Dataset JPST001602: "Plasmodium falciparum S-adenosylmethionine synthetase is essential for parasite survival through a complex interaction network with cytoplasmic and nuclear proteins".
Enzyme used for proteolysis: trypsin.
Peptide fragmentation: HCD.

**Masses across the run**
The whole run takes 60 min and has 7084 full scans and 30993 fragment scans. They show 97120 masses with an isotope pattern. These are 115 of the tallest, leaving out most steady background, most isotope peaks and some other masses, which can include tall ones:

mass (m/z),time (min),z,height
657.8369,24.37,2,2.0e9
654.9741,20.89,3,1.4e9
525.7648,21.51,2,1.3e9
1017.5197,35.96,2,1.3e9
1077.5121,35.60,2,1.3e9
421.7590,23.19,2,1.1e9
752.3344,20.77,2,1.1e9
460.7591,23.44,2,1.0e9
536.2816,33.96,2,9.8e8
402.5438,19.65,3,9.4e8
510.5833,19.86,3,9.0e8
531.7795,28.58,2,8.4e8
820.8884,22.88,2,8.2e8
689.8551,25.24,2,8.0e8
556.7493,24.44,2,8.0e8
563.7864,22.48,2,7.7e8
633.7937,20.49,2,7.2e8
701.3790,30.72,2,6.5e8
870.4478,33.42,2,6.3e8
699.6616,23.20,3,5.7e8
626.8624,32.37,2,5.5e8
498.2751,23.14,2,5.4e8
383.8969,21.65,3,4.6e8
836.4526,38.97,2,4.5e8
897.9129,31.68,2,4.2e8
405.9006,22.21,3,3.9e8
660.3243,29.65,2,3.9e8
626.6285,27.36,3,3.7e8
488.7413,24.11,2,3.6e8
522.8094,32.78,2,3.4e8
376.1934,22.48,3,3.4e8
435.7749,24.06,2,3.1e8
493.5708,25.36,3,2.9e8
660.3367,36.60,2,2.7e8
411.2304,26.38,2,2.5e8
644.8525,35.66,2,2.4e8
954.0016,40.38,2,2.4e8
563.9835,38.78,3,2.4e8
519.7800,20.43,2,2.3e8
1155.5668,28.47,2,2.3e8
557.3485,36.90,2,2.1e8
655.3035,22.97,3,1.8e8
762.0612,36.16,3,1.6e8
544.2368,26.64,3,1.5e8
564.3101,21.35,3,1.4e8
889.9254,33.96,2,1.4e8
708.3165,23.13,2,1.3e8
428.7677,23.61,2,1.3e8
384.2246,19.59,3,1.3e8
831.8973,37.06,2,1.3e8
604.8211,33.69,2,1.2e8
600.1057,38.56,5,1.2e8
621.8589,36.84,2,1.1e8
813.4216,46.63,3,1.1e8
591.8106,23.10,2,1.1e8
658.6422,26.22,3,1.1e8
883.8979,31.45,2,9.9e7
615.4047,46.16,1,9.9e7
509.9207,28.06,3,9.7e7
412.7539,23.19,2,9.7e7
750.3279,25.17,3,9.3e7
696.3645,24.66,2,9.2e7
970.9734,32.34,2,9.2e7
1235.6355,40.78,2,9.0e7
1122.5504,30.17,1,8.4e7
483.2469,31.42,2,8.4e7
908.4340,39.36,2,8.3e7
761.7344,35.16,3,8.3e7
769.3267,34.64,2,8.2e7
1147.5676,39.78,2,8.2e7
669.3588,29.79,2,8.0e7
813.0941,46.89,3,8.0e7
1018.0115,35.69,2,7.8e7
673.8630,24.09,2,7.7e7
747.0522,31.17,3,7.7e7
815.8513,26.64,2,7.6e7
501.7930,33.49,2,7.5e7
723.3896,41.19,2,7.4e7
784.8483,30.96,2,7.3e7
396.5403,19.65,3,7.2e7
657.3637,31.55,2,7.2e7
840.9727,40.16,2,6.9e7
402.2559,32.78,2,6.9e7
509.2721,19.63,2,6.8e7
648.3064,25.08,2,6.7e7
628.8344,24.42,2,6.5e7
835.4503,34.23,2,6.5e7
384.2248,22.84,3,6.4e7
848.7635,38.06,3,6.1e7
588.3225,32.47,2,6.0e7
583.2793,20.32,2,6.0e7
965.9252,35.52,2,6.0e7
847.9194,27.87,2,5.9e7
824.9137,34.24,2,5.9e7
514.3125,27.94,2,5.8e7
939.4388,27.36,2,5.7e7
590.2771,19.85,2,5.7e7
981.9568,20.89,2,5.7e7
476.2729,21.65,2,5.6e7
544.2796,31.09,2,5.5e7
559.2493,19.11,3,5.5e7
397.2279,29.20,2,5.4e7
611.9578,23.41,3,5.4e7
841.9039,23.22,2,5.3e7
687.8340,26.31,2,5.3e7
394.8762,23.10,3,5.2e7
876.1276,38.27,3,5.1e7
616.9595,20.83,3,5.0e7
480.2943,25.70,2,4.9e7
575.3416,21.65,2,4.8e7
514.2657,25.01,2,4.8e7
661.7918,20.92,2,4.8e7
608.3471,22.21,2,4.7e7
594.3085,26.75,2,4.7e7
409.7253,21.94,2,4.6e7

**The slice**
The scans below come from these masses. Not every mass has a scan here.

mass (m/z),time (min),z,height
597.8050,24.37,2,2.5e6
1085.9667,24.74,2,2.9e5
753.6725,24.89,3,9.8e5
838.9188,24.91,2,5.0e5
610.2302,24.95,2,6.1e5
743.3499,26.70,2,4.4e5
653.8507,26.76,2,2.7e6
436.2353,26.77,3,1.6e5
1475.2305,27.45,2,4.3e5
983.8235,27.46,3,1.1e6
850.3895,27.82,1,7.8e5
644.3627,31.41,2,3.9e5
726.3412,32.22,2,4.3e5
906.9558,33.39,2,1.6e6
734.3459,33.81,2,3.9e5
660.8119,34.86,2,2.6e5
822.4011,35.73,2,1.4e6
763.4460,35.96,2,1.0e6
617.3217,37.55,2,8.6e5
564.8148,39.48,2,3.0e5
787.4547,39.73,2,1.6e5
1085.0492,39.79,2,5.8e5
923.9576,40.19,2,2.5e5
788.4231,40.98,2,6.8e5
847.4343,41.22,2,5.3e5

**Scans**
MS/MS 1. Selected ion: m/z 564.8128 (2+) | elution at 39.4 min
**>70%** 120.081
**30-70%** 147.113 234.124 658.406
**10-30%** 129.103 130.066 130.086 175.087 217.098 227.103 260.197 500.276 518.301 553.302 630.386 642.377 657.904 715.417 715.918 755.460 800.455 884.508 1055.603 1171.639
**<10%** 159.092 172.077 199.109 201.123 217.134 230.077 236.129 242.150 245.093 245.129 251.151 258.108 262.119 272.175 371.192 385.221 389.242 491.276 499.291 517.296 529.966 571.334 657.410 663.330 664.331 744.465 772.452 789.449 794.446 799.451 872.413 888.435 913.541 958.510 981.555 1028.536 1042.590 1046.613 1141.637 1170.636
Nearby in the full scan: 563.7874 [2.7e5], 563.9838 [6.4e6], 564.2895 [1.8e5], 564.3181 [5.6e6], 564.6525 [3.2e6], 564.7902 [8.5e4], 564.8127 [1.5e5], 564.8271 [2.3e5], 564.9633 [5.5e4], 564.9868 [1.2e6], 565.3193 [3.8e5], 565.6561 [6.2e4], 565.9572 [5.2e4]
Peak annotations: F immonium = 120.08, W immonium = 159.09, a2+ = 217.13, b2+ = 245.13, y2+ = 272.18, y8++ = 491.28, y4+ = 571.33, y5+ = 642.38, y6+ = 755.46, y7+ = 884.51, y8+ = 981.56
Putative IDs: {"FPELALWPR": "high, 99%"}

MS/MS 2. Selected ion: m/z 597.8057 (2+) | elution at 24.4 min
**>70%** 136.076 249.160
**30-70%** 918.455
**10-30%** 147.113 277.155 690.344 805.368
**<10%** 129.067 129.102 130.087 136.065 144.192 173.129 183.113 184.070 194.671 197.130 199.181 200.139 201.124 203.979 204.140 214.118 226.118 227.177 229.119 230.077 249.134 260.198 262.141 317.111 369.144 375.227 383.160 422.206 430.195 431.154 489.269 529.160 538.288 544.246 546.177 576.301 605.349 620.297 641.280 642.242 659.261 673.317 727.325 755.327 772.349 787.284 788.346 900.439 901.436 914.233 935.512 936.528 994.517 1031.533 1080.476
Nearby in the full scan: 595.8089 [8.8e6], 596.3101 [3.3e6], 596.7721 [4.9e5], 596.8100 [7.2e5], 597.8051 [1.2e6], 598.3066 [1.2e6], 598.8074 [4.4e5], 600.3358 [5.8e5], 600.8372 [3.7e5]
Peak annotations: y1-H2O+ = 129.10, y1-NH3+ = 130.09, Y immonium = 136.08, y1+ = 147.11, int. LL-CO = 199.18, int. LD-CO = 201.12, int. LL = 227.18, int. LD = 229.12, int. DN = 230.08, a2+ = 249.16, y2+ = 260.20, b2+ = 277.16, int. DNS = 317.11, y3+ = 375.23, int. LDNS = 430.20, int. DNSN = 431.15, y4+ = 489.27, y5+ = 576.30, y6-NH3+ = 673.32, y6+ = 690.34, y7-NH3+ = 788.35, y7+ = 805.37, y8-H2O+ = 900.44, y8-NH3+ = 901.44, y8+ = 918.46, y9+ = 1031.53
Putative IDs: {"YLLDNSNDIK": "high, 99%"}

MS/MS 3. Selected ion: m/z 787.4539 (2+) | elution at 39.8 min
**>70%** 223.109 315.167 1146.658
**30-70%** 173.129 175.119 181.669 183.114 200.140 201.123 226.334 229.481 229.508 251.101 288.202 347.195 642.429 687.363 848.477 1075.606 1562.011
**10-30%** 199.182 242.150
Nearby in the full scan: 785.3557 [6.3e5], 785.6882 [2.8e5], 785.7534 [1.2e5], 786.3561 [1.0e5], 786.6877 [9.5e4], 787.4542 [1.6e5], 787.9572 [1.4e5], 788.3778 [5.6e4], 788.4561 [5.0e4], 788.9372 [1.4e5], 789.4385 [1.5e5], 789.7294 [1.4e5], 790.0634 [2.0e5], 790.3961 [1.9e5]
Peak annotations: a2+ = 173.13, b2-H2O+ = 183.11, b2+ = 201.12, int. LQ = 242.15, b3+ = 315.17, y3+ = 347.20, y7+ = 848.48, y9+ = 1075.61, y10+ = 1146.66
Putative IDs: {"LSNLANLQFLIAEK": "fairly high, 90%"}

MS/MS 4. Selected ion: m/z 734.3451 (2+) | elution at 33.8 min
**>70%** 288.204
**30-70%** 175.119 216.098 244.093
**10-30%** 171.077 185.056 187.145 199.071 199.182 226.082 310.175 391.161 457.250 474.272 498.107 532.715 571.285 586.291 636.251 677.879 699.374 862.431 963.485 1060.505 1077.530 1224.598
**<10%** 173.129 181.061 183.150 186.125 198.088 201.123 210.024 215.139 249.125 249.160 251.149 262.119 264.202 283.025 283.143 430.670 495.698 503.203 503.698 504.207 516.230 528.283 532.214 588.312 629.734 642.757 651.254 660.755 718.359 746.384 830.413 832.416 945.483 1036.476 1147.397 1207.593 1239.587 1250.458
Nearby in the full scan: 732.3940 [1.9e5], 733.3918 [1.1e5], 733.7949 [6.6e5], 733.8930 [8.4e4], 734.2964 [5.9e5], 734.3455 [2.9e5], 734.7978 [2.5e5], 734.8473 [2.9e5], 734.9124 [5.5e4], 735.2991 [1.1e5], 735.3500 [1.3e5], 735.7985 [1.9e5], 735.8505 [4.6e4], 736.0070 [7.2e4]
Peak annotations: a2+ = 216.10, b2-H2O+ = 226.08, b2+ = 244.09, y2+ = 310.18, b3+ = 391.16, y3+ = 457.25, y4+ = 586.29, y5+ = 699.37, y6+ = 862.43, y7-H2O+ = 945.48, y7+ = 963.49, y8-NH3+ = 1060.51, y8+ = 1077.53, y9+ = 1224.60
Putative IDs: {"NEFNTYLEFYK": "high, 99%"}

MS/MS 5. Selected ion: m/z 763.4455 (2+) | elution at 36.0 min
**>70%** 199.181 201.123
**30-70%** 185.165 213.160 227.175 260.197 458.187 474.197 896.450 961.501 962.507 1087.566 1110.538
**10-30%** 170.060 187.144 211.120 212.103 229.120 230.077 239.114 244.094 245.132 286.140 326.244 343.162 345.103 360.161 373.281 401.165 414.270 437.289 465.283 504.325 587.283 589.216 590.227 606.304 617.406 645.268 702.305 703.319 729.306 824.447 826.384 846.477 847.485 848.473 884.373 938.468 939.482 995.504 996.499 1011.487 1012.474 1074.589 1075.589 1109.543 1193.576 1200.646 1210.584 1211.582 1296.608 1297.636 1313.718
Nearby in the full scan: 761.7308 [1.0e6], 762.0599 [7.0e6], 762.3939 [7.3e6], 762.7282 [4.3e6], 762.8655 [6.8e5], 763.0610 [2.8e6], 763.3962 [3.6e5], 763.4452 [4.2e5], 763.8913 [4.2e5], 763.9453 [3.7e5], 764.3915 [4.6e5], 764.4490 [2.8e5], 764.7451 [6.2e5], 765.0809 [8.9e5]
Peak annotations: a2+ = 185.17, b2+ = 213.16, b3+ = 326.24, y10+ = 1087.57, y11+ = 1200.65
Putative IDs: {"VLIIGDEIEQGIVK": "low, 40%"}

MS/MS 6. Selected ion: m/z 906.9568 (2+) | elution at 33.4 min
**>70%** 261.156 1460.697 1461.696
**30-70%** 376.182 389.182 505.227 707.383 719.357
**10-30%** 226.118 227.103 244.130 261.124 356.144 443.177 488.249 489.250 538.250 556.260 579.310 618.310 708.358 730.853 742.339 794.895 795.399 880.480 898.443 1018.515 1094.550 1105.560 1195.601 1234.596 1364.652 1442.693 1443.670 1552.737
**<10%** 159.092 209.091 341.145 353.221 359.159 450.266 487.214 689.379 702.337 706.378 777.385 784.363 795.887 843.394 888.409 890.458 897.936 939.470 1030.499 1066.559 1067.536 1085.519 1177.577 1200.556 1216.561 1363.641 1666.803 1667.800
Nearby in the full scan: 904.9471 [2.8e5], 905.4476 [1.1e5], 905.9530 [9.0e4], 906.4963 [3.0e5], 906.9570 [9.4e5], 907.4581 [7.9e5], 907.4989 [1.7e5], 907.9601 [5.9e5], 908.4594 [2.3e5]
Peak annotations: W immonium = 159.09, int. PE-H2O = 209.09, int. PE = 227.10, y2-NH3+ = 244.13, y2+ = 261.16, b3+ = 353.22, int. PEE = 356.14, y3-NH3+ = 359.16, y3+ = 376.18, int. PEES = 443.18, b4+ = 450.27, y4-H2O+ = 487.21, int. SIWT = 488.25, y4+ = 505.23, int. PEESI = 556.26, b5+ = 579.31, y5+ = 618.31, y6-NH3+ = 702.34, b6+ = 708.36, y6+ = 719.36, y12++ = 730.85, int. PEESIW = 742.34, b7-H2O+ = 777.39, y13++ = 794.90, b7+ = 795.40, y7-NH3+ = 888.41, b8-H2O+ = 890.46, prec-H2O++ = 897.94, prec-NH3++ = 898.44, y8+ = 1018.52, a9+ = 1066.56, b9+ = 1094.55, y9+ = 1105.56, b10-H2O+ = 1177.58, b10+ = 1195.60, y10+ = 1234.60, y11+ = 1363.64, y12-H2O+ = 1442.69, y12-NH3+ = 1443.67, y12+ = 1460.70, y12+ isotope = 1461.70, b13+ = 1552.74, b14+ = 1666.80, b14+ isotope = 1667.80
Putative IDs: {"[Gln->pyro-Glu]-QIKPEESIWTLEDNK": "high, 99%"}

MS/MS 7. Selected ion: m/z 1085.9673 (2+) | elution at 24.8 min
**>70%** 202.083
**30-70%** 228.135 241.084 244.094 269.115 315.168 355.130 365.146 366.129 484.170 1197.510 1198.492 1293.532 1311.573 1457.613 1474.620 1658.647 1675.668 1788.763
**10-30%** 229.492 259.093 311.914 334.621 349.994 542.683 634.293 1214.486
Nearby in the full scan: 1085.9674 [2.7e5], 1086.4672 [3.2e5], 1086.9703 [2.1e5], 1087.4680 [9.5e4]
Peak annotations: int. SN = 202.08, int. LN = 228.14, b2-H2O+ = 241.08, int. EN = 244.09, b2+ = 259.09, y2+ = 269.12, int. SNL = 315.17, b3-H2O+ = 355.13, y3-H2O+ = 365.15, y3-NH3+ = 366.13, b4-H2O+ = 484.17, b10+ = 1197.51, b11-H2O+ = 1293.53, y11+ = 1311.57, b12+ = 1474.62, b14-NH3+ = 1658.65, b14+ = 1675.67, b15+ = 1788.76
Putative IDs: {"EENEEQTSHLNYSNLNSY": "fairly high, 90%"}

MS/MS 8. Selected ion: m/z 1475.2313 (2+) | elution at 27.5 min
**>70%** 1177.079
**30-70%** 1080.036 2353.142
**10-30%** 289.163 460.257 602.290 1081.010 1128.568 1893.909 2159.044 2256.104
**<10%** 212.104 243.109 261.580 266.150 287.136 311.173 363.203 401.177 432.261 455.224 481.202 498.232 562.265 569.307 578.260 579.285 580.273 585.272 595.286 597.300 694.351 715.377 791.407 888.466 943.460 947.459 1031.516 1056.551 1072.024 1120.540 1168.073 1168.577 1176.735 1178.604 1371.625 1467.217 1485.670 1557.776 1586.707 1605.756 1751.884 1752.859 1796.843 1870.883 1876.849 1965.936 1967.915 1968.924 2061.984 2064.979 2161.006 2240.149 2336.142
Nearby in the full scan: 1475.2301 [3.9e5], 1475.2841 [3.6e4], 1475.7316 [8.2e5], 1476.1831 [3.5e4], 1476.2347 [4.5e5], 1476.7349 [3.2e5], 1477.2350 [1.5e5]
Peak annotations: int. NP = 212.10, int. QN = 243.11, int. PPA = 266.15, b3+ = 287.14, y2+ = 289.16, int. NPV = 311.17, int. PPPA = 363.20, b4+ = 401.18, int. PPPPA = 460.26, b5-NH3+ = 481.20, b5+ = 498.23, a6+ = 569.31, b6-H2O+ = 579.29, b6-NH3+ = 580.27, y5-NH3+ = 585.27, b6+ = 597.30, y5+ = 602.29, b7+ = 694.35, y6+ = 715.38, b8+ = 791.41, b9+ = 888.47, y8+ = 943.46, y17++ = 947.46, y19++ = 1031.52, b11+ = 1056.55, y20++ = 1080.04, y21++ = 1128.57, y22-H2O++ = 1168.07, y22-NH3++ = 1168.58, y22++ = 1177.08, y12+ = 1371.63, y13+ = 1485.67, y14+ = 1586.71, y16+ = 1796.84, y17+ = 1893.91, y19+ = 2061.98, y20+ = 2159.04, y21+ = 2256.10, y22-NH3+ = 2336.14, y22+ = 2353.14
Putative IDs: {"GTQNPVPPPPAPPLTNNQGENNIPTDNR": "high, 99%"}

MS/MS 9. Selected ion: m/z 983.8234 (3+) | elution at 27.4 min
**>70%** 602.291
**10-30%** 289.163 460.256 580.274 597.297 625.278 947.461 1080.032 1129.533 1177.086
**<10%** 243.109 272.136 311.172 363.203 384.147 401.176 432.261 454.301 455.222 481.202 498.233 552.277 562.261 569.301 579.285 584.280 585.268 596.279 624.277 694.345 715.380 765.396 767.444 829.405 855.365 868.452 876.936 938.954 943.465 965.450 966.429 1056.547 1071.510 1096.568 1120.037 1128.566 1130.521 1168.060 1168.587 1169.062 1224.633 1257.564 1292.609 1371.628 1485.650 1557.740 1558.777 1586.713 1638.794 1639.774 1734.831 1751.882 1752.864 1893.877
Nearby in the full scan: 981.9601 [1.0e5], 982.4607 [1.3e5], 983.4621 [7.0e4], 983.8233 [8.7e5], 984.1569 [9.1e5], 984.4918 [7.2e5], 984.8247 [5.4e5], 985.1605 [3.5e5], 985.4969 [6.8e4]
The same neutral mass as scan 8, at another charge and at about the same time. Recurring here: scan 8's y12+, y13+, y14+, y17+, y17++, y20++, y21++ and y22++.
Peak annotations: int. QN = 243.11, y2-NH3+ = 272.14, y2+ = 289.16, int. NPV = 311.17, int. PPPA = 363.20, b4-NH3+ = 384.15, b4+ = 401.18, int. PPPPA = 460.26, b5-NH3+ = 481.20, b5+ = 498.23, b6-H2O+ = 579.29, b6-NH3+ = 580.27, y5-H2O+ = 584.28, y5-NH3+ = 585.27, b6+ = 597.30, y5+ = 602.29, b7+ = 694.35, y6+ = 715.38, y7+ = 829.41, y17-NH3++ = 938.95, y8+ = 943.47, y17++ = 947.46, b11+ = 1056.55, y20-NH3++ = 1071.51, y20++ = 1080.03, y21-NH3++ = 1120.04, y21++ = 1128.57, y10+ = 1129.53, y22-H2O++ = 1168.06, y22-NH3++ = 1168.59, y22++ = 1177.09, y11+ = 1257.56, y12+ = 1371.63, y13+ = 1485.65, y14+ = 1586.71, y17+ = 1893.88
Putative IDs: {"GTQNPVPPPPAPPLTNNQGENNIPTDNR": "high, 99%"}

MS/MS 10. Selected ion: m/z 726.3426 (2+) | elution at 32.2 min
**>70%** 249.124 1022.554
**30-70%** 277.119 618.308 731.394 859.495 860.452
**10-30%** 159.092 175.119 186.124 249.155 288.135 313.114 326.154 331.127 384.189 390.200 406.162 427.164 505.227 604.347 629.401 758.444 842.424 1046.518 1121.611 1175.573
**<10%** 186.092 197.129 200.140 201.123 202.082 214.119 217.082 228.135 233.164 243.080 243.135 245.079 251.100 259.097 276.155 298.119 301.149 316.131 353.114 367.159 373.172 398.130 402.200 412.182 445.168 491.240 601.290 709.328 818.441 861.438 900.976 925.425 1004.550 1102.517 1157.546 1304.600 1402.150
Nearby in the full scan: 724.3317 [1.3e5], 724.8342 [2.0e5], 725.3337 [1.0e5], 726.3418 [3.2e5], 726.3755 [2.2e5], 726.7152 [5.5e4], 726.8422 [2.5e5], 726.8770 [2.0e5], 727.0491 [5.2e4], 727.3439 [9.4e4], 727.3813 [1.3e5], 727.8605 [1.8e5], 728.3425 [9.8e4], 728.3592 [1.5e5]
Peak annotations: W immonium = 159.09, int. EI = 243.14, a2+ = 249.12, y2+ = 276.16, b2+ = 277.12, int. EW-CO = 288.14, int. EW-H2O = 298.12, y5-NH3++ = 301.15, int. EW = 316.13, y3-NH3+ = 373.17, y3+ = 390.20, b3+ = 406.16, y4+ = 505.23, y5-NH3+ = 601.29, y5+ = 618.31, y6+ = 731.39, y7-H2O+ = 842.42, y8+ = 1046.52, y9-H2O+ = 1157.55, y9+ = 1175.57, y10+ = 1304.60
Putative IDs: {"FEEWEILDNEK": "high, 99%"}

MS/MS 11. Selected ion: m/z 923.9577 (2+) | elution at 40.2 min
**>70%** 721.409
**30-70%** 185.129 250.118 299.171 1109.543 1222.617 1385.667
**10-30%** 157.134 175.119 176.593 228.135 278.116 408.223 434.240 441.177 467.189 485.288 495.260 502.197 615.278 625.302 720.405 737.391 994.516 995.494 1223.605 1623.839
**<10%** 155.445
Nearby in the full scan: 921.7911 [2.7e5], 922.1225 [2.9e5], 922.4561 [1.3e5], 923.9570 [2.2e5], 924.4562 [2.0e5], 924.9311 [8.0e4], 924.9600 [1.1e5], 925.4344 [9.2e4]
Peak annotations: a2+ = 157.13, b2+ = 185.13, int. LN = 228.14, int. NY-CO = 250.12, int. NY = 278.12, b3+ = 299.17, y3+ = 408.22, int. NYY = 441.18, y4+ = 495.26, int. DAWE = 502.20, b5+ = 625.30, y6+ = 737.39, y8+ = 994.52, y9+ = 1109.54, y10+ = 1222.62, y11+ = 1385.67
Putative IDs: {"ALNYYIDAWEISNFK": "high, 99%"}

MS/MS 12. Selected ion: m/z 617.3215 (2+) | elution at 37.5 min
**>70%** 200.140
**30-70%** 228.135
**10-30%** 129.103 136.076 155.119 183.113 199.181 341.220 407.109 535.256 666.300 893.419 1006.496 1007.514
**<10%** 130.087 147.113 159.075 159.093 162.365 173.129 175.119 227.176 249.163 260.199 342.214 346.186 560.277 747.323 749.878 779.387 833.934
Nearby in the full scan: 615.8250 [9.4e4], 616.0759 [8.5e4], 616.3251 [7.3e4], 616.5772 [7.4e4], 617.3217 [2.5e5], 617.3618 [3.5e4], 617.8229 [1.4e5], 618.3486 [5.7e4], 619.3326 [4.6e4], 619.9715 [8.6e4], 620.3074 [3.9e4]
Peak annotations: y1-H2O+ = 129.10, y1-NH3+ = 130.09, y1+ = 147.11, int. IL-CO = 199.18, a2+ = 200.14, int. IL = 227.18, b2+ = 228.14, y2+ = 260.20, b3+ = 341.22, int. MC[Carbamidomethyl]D = 407.11, y4+ = 535.26, y5+ = 666.30, y6+ = 779.39, y7+ = 893.42, y8+ = 1006.50
Putative IDs: {"NILNIMC[Carbamidomethyl]DIK": "high, 99%"}

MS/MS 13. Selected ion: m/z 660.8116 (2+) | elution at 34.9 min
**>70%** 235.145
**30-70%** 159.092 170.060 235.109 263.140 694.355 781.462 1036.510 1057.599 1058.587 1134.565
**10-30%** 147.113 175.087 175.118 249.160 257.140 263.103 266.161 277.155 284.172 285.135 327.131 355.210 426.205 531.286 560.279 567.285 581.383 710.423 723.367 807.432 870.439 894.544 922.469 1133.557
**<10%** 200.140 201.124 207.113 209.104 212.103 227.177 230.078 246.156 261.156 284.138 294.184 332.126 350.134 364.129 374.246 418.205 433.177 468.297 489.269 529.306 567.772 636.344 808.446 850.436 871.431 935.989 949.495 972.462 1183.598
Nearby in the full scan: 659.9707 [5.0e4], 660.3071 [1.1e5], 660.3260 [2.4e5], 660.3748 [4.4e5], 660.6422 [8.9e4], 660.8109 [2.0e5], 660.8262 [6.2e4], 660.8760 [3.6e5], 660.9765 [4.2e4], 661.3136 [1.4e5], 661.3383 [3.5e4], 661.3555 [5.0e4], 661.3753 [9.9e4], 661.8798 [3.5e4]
Peak annotations: y1+ = 147.11, a2+ = 235.11, y2+ = 261.16, b2+ = 263.10, b3-H2O+ = 332.13, b3+ = 350.13, y3+ = 374.25, b4-H2O+ = 433.18, y4+ = 489.27, y5+ = 636.34, y6+ = 723.37, y7+ = 870.44
Putative IDs: {"DFSTFSFDINK": "high, 99%"}
Likely also present: YVYIAELLAHK, 2+, precursor 660.37. Ions: b2+ = 263.14, y2+ = 284.17, y3+ = 355.21, b3+ = 426.21, y4+ = 468.30, y5+ = 581.38, y6+ = 710.42, y7+ = 781.46, y8+ = 894.54

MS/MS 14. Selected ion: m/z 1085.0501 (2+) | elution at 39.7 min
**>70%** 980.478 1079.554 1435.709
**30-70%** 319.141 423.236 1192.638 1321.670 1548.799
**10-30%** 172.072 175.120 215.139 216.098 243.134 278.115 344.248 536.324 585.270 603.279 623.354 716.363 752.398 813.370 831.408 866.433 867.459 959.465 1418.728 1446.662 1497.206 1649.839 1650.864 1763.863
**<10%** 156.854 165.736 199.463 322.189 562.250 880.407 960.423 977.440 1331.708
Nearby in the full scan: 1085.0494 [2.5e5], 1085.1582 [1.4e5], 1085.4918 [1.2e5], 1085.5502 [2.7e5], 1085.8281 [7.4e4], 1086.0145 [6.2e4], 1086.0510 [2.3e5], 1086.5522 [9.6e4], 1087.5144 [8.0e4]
Peak annotations: y1+ = 175.12, a2+ = 215.14, int. NT = 216.10, b2+ = 243.13, int. YN = 278.12, y2+ = 322.19, y3+ = 423.24, y4+ = 536.32, b5-H2O+ = 603.28, y5+ = 623.35, b6-H2O+ = 716.36, y6+ = 752.40, y7+ = 866.43, b8-H2O+ = 959.47, b8-NH3+ = 960.42, b8+ = 977.44, y8+ = 980.48, y9+ = 1079.55, y10+ = 1192.64, y11+ = 1321.67, y12+ = 1435.71, y13+ = 1548.80, y14+ = 1649.84, y15+ = 1763.86
Putative IDs: {"ELYNTLNELVNNESITFR": "high, 99%"}

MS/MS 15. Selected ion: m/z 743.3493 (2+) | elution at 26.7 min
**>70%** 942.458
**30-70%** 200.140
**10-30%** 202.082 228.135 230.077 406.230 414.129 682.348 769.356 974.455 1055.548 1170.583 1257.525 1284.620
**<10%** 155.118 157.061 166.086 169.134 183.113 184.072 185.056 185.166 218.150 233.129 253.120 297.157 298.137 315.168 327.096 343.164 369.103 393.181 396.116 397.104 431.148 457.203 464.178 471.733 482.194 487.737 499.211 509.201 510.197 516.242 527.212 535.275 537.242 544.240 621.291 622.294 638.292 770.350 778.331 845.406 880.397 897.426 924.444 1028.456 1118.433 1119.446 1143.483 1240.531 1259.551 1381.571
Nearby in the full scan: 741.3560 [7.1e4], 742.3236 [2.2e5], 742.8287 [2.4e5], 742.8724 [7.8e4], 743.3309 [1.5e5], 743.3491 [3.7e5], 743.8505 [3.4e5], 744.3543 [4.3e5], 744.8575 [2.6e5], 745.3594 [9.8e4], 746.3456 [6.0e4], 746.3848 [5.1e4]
Peak annotations: b2-H2O+ = 184.07, b2-NH3+ = 185.06, y2-H2O+ = 200.14, b2+ = 202.08, y2+ = 218.15, int. NI = 228.14, int. NN[Deamidated] = 230.08, int. N[Deamidated]NI = 343.16, y4+ = 406.23, b4-NH3+ = 414.13, b4+ = 431.15, int. NN[Deamidated]NI = 457.20, y8++ = 471.73, a5+ = 516.24, b5-NH3+ = 527.21, y5+ = 535.28, b5+ = 544.24, y6+ = 682.35, y7+ = 845.41, y8-H2O+ = 924.44, y8+ = 942.46, y9+ = 1055.55, y11+ = 1284.62
Putative IDs: {"SNN[Deamidated]NIPYFETSAK": "low, 50%", "SNNN[Deamidated]IPYFETSAK": "low, 50%"}
The fragments leave the site open.

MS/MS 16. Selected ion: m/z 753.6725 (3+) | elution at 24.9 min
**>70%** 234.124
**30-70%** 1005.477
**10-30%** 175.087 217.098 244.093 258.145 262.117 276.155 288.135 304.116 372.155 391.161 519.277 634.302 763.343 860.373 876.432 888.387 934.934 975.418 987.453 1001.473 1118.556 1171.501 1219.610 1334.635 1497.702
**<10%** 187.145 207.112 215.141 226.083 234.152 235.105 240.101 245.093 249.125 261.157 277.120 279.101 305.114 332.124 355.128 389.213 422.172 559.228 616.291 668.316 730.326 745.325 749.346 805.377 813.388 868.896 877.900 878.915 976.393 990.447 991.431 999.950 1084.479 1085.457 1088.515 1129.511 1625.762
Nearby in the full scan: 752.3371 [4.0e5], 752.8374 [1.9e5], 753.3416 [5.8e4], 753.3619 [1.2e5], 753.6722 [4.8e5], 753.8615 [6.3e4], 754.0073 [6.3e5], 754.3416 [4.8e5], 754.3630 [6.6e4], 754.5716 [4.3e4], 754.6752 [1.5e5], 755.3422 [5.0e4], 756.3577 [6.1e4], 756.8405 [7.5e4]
Peak annotations: int. TI-CO = 187.15, int. TI = 215.14, int. EN-H2O = 226.08, a2+ = 234.12, int. EN = 244.09, b2-NH3+ = 245.09, int. FE-CO = 249.13, y2-H2O+ = 258.15, b2+ = 262.12, y2+ = 276.16, int. FE = 277.12, b3+ = 391.16, y4+ = 519.28, y5-H2O+ = 616.29, y5+ = 634.30, y6-H2O+ = 745.33, y12++ = 749.35, y6+ = 763.34, y13++ = 813.39, y14-H2O++ = 868.90, y7+ = 876.43, y14++ = 877.90, y15++ = 934.93, y8-H2O+ = 987.45, y16-H2O++ = 990.45, y8+ = 1005.48, y9+ = 1118.56, y10+ = 1219.61, y11+ = 1334.64, y12+ = 1497.70, y13+ = 1625.76
Putative IDs: {"NFENEQYDTIELEDKDEK": "high, 99%"}

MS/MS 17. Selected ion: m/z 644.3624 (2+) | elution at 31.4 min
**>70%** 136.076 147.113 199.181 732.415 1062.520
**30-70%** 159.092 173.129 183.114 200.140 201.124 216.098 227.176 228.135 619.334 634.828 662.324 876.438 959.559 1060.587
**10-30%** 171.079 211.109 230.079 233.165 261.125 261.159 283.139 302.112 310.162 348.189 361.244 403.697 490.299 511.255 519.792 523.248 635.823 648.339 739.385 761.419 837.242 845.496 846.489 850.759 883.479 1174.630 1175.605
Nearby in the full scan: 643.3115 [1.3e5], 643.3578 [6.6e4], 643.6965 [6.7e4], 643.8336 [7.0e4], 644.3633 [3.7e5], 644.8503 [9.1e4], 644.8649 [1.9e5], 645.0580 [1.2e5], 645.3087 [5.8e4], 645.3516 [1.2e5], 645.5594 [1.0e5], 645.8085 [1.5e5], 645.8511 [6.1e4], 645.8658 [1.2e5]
Peak annotations: y1+ = 147.11, a2+ = 200.14, b2-NH3+ = 211.11, b2+ = 228.14, y5++ = 310.16, y3+ = 361.24, y5+ = 619.33, y6+ = 732.42, y7+ = 845.50, y9+ = 1060.59, y10+ = 1174.63
Putative IDs: {"LNTNLIEETIK": "high, 99%"}

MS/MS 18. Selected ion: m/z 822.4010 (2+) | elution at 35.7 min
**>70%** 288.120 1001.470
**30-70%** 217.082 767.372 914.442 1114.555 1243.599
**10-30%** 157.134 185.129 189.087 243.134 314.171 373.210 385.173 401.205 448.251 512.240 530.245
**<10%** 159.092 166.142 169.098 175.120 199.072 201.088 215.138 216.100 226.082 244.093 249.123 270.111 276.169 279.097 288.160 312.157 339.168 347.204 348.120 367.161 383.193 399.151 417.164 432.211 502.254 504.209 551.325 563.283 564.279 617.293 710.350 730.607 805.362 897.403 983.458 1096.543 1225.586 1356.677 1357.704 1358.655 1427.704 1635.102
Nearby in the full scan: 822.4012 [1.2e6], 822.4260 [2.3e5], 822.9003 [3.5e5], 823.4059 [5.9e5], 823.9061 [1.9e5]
Peak annotations: int. AI-CO = 157.13, y1+ = 175.12, int. AI = 185.13, a2+ = 189.09, b2-H2O+ = 199.07, int. EA = 201.09, int. IE-CO = 215.14, b2+ = 217.08, int. IE = 243.13, b3-H2O+ = 270.11, y2+ = 276.17, b3+ = 288.12, int. EAI = 314.17, y3+ = 347.20, a4+ = 373.21, b4-H2O+ = 383.19, b4+ = 401.21, y4+ = 448.25, a5+ = 502.25, b5-H2O+ = 512.24, b5+ = 530.25, y5+ = 563.28, y6+ = 710.35, y7+ = 767.37, y8-NH3+ = 897.40, y8+ = 914.44, y9-H2O+ = 983.46, y9+ = 1001.47, y10-H2O+ = 1096.54, y10+ = 1114.56, y11-H2O+ = 1225.59, y11+ = 1243.60, y12+ = 1356.68, y13+ = 1427.70
Putative IDs: {"SEAIEISFGFDTATR": "high, 99%"}

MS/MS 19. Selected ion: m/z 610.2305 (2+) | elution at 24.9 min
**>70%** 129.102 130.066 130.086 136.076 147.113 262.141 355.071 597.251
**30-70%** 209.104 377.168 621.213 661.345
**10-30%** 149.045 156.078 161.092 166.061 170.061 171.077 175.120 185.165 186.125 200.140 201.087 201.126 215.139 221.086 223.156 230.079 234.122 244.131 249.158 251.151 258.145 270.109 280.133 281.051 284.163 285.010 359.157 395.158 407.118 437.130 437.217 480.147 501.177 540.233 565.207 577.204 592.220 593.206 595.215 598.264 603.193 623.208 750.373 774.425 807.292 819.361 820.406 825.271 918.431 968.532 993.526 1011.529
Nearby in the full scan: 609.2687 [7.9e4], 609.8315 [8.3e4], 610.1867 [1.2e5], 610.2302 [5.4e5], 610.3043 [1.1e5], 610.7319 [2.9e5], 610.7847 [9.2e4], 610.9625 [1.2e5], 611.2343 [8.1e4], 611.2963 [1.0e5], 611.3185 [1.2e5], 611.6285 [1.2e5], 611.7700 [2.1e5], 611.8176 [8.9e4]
Peak annotations: no ion series assigned
Putative IDs: not identified

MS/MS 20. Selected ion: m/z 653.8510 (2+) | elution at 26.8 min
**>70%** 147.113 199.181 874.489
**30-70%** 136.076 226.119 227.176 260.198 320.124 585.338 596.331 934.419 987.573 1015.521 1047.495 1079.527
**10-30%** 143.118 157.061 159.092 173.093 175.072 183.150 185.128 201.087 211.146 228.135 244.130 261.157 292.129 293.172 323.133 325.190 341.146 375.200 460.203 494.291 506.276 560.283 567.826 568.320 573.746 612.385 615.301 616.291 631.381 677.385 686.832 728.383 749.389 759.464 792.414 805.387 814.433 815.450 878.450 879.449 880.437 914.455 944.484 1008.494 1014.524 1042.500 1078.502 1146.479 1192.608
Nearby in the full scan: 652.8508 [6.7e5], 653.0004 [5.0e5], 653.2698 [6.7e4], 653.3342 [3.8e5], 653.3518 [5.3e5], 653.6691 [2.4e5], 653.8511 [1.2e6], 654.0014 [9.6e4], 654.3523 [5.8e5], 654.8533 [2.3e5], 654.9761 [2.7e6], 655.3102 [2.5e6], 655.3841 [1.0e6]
Peak annotations: y1+ = 147.11, y2+ = 260.20, a3+ = 292.13, b3+ = 320.12, y8++ = 494.29, y9++ = 567.83, y10++ = 596.33, y6+ = 759.46, y7+ = 874.49, b8+ = 934.42, y8+ = 987.57, b9+ = 1047.50
Putative IDs: {"DGFIDKEEIIK": "high, 99%"}
Likely also present: SDKEWNRDDLLPLNNK, 3+, precursor 653.00. Ions: y2+ = 261.16, y3+ = 375.20, b4+ = 460.20, y5+ = 585.34, b9+ = 1146.48

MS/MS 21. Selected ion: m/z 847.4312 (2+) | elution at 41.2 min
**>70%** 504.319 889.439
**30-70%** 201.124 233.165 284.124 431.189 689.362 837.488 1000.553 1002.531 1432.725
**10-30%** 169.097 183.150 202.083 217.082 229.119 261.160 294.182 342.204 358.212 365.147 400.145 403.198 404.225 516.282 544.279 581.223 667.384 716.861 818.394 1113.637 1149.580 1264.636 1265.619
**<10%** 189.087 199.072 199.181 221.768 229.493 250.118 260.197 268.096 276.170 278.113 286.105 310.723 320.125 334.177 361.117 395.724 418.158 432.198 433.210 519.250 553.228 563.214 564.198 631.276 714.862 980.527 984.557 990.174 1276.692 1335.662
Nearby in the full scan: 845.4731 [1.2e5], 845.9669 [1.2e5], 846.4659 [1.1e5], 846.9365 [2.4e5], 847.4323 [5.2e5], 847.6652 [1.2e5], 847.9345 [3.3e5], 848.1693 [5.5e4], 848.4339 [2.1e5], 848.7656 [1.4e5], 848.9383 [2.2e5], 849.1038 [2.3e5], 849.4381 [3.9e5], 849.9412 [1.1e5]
Peak annotations: a2+ = 189.09, b2-H2O+ = 199.07, b2+ = 217.08, y2-H2O+ = 276.17, b3-H2O+ = 286.11, y2+ = 294.18, int. IYG = 334.18, int. PIF = 358.21, int. SNY = 365.15, b4-H2O+ = 400.15, b4+ = 418.16, y4+ = 504.32, a5+ = 553.23, b5-H2O+ = 563.21, b5-NH3+ = 564.20, b5+ = 581.22, y5+ = 667.38, y7+ = 837.49, y8+ = 1000.55, y9+ = 1113.64, y10+ = 1276.69
Putative IDs: {"DTSNYIYGLYPIFK": "high, 99%"}

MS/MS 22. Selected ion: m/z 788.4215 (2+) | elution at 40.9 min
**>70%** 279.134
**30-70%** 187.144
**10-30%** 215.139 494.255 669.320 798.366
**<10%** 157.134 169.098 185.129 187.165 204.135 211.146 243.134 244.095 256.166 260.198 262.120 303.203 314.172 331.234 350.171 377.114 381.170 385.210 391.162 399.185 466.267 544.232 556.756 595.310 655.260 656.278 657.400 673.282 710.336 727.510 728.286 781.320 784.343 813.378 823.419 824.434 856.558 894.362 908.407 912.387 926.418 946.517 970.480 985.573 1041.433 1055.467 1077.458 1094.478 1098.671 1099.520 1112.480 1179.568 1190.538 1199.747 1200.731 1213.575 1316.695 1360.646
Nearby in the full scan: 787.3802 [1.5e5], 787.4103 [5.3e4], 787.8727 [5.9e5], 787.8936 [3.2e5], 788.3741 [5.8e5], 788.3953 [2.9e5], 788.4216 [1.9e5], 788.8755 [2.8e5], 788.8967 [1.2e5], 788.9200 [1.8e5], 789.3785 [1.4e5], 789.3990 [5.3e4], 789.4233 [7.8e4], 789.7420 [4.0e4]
Peak annotations: y2+ = 260.20, y3+ = 331.23, b3+ = 377.11, y7+ = 727.51, y8+ = 856.56, y10+ = 1098.67, y11+ = 1199.75
Putative IDs: {"NDM[Oxidation]TLEEGLLLALK": "fairly high, 90%"}
Likely also present: TIFNEFLDEYVGK, 2+, precursor 787.89. Ions: y2+ = 204.14, b2+ = 215.14, y3+ = 303.20, y4+ = 466.27, y5+ = 595.31, y6+ = 710.34, y7+ = 823.42, y10+ = 1213.58, y11+ = 1360.65

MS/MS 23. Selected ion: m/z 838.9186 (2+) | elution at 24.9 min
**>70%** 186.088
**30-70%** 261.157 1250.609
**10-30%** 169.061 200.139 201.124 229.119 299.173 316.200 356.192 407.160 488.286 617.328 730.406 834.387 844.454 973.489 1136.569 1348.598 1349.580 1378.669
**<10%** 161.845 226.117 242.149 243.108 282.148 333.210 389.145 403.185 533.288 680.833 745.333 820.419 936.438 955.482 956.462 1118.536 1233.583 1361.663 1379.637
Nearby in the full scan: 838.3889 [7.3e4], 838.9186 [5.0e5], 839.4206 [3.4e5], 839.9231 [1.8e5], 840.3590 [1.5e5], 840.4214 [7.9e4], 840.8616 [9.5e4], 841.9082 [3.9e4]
Peak annotations: b2-NH3+ = 169.06, b2+ = 186.09, int. IQ = 242.15, int. QN = 243.11, y2+ = 261.16, b3-NH3+ = 282.15, b3+ = 299.17, int. NIQ = 356.19, int. NYE-H2O = 389.15, int. NYE = 407.16, y4+ = 488.29, y5+ = 617.33, y11-H2O++ = 680.83, y6+ = 730.41, y7+ = 844.45, y8-H2O+ = 955.48, y8-NH3+ = 956.46, y8+ = 973.49, y9-H2O+ = 1118.54, y9+ = 1136.57, y10-NH3+ = 1233.58, y10+ = 1250.61, y11+ = 1378.67
Putative IDs: {"ANIQNYENIENINK": "high, 99%"}

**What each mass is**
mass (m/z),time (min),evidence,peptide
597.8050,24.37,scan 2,YLLDNSNDIK
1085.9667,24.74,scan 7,EENEEQTSHLNYSNLNSY
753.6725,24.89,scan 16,NFENEQYDTIELEDKDEK
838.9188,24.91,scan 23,ANIQNYENIENINK
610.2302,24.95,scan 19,unknown
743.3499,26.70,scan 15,SNN[Deamidated]NIPYFETSAK (site uncertain)
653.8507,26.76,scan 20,DGFIDKEEIIK
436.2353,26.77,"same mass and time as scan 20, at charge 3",DGFIDKEEIIK
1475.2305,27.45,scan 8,GTQNPVPPPPAPPLTNNQGENNIPTDNR
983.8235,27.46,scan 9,GTQNPVPPPPAPPLTNNQGENNIPTDNR
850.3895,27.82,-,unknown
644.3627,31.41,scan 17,LNTNLIEETIK
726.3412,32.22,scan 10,FEEWEILDNEK
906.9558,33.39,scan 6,[Gln->pyro-Glu]-QIKPEESIWTLEDNK
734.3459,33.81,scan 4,NEFNTYLEFYK
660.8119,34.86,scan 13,DFSTFSFDINK
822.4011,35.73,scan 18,SEAIEISFGFDTATR
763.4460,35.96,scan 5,VLIIGDEIEQGIVK (only a guess)
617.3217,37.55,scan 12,NILNIMC[Carbamidomethyl]DIK
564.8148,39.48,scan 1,FPELALWPR
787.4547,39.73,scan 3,LSNLANLQFLIAEK
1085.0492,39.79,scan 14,ELYNTLNELVNNESITFR
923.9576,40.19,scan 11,ALNYYIDAWEISNFK
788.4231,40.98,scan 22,NDM[Oxidation]TLEEGLLLALK
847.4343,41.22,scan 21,DTSNYIYGLYPIFK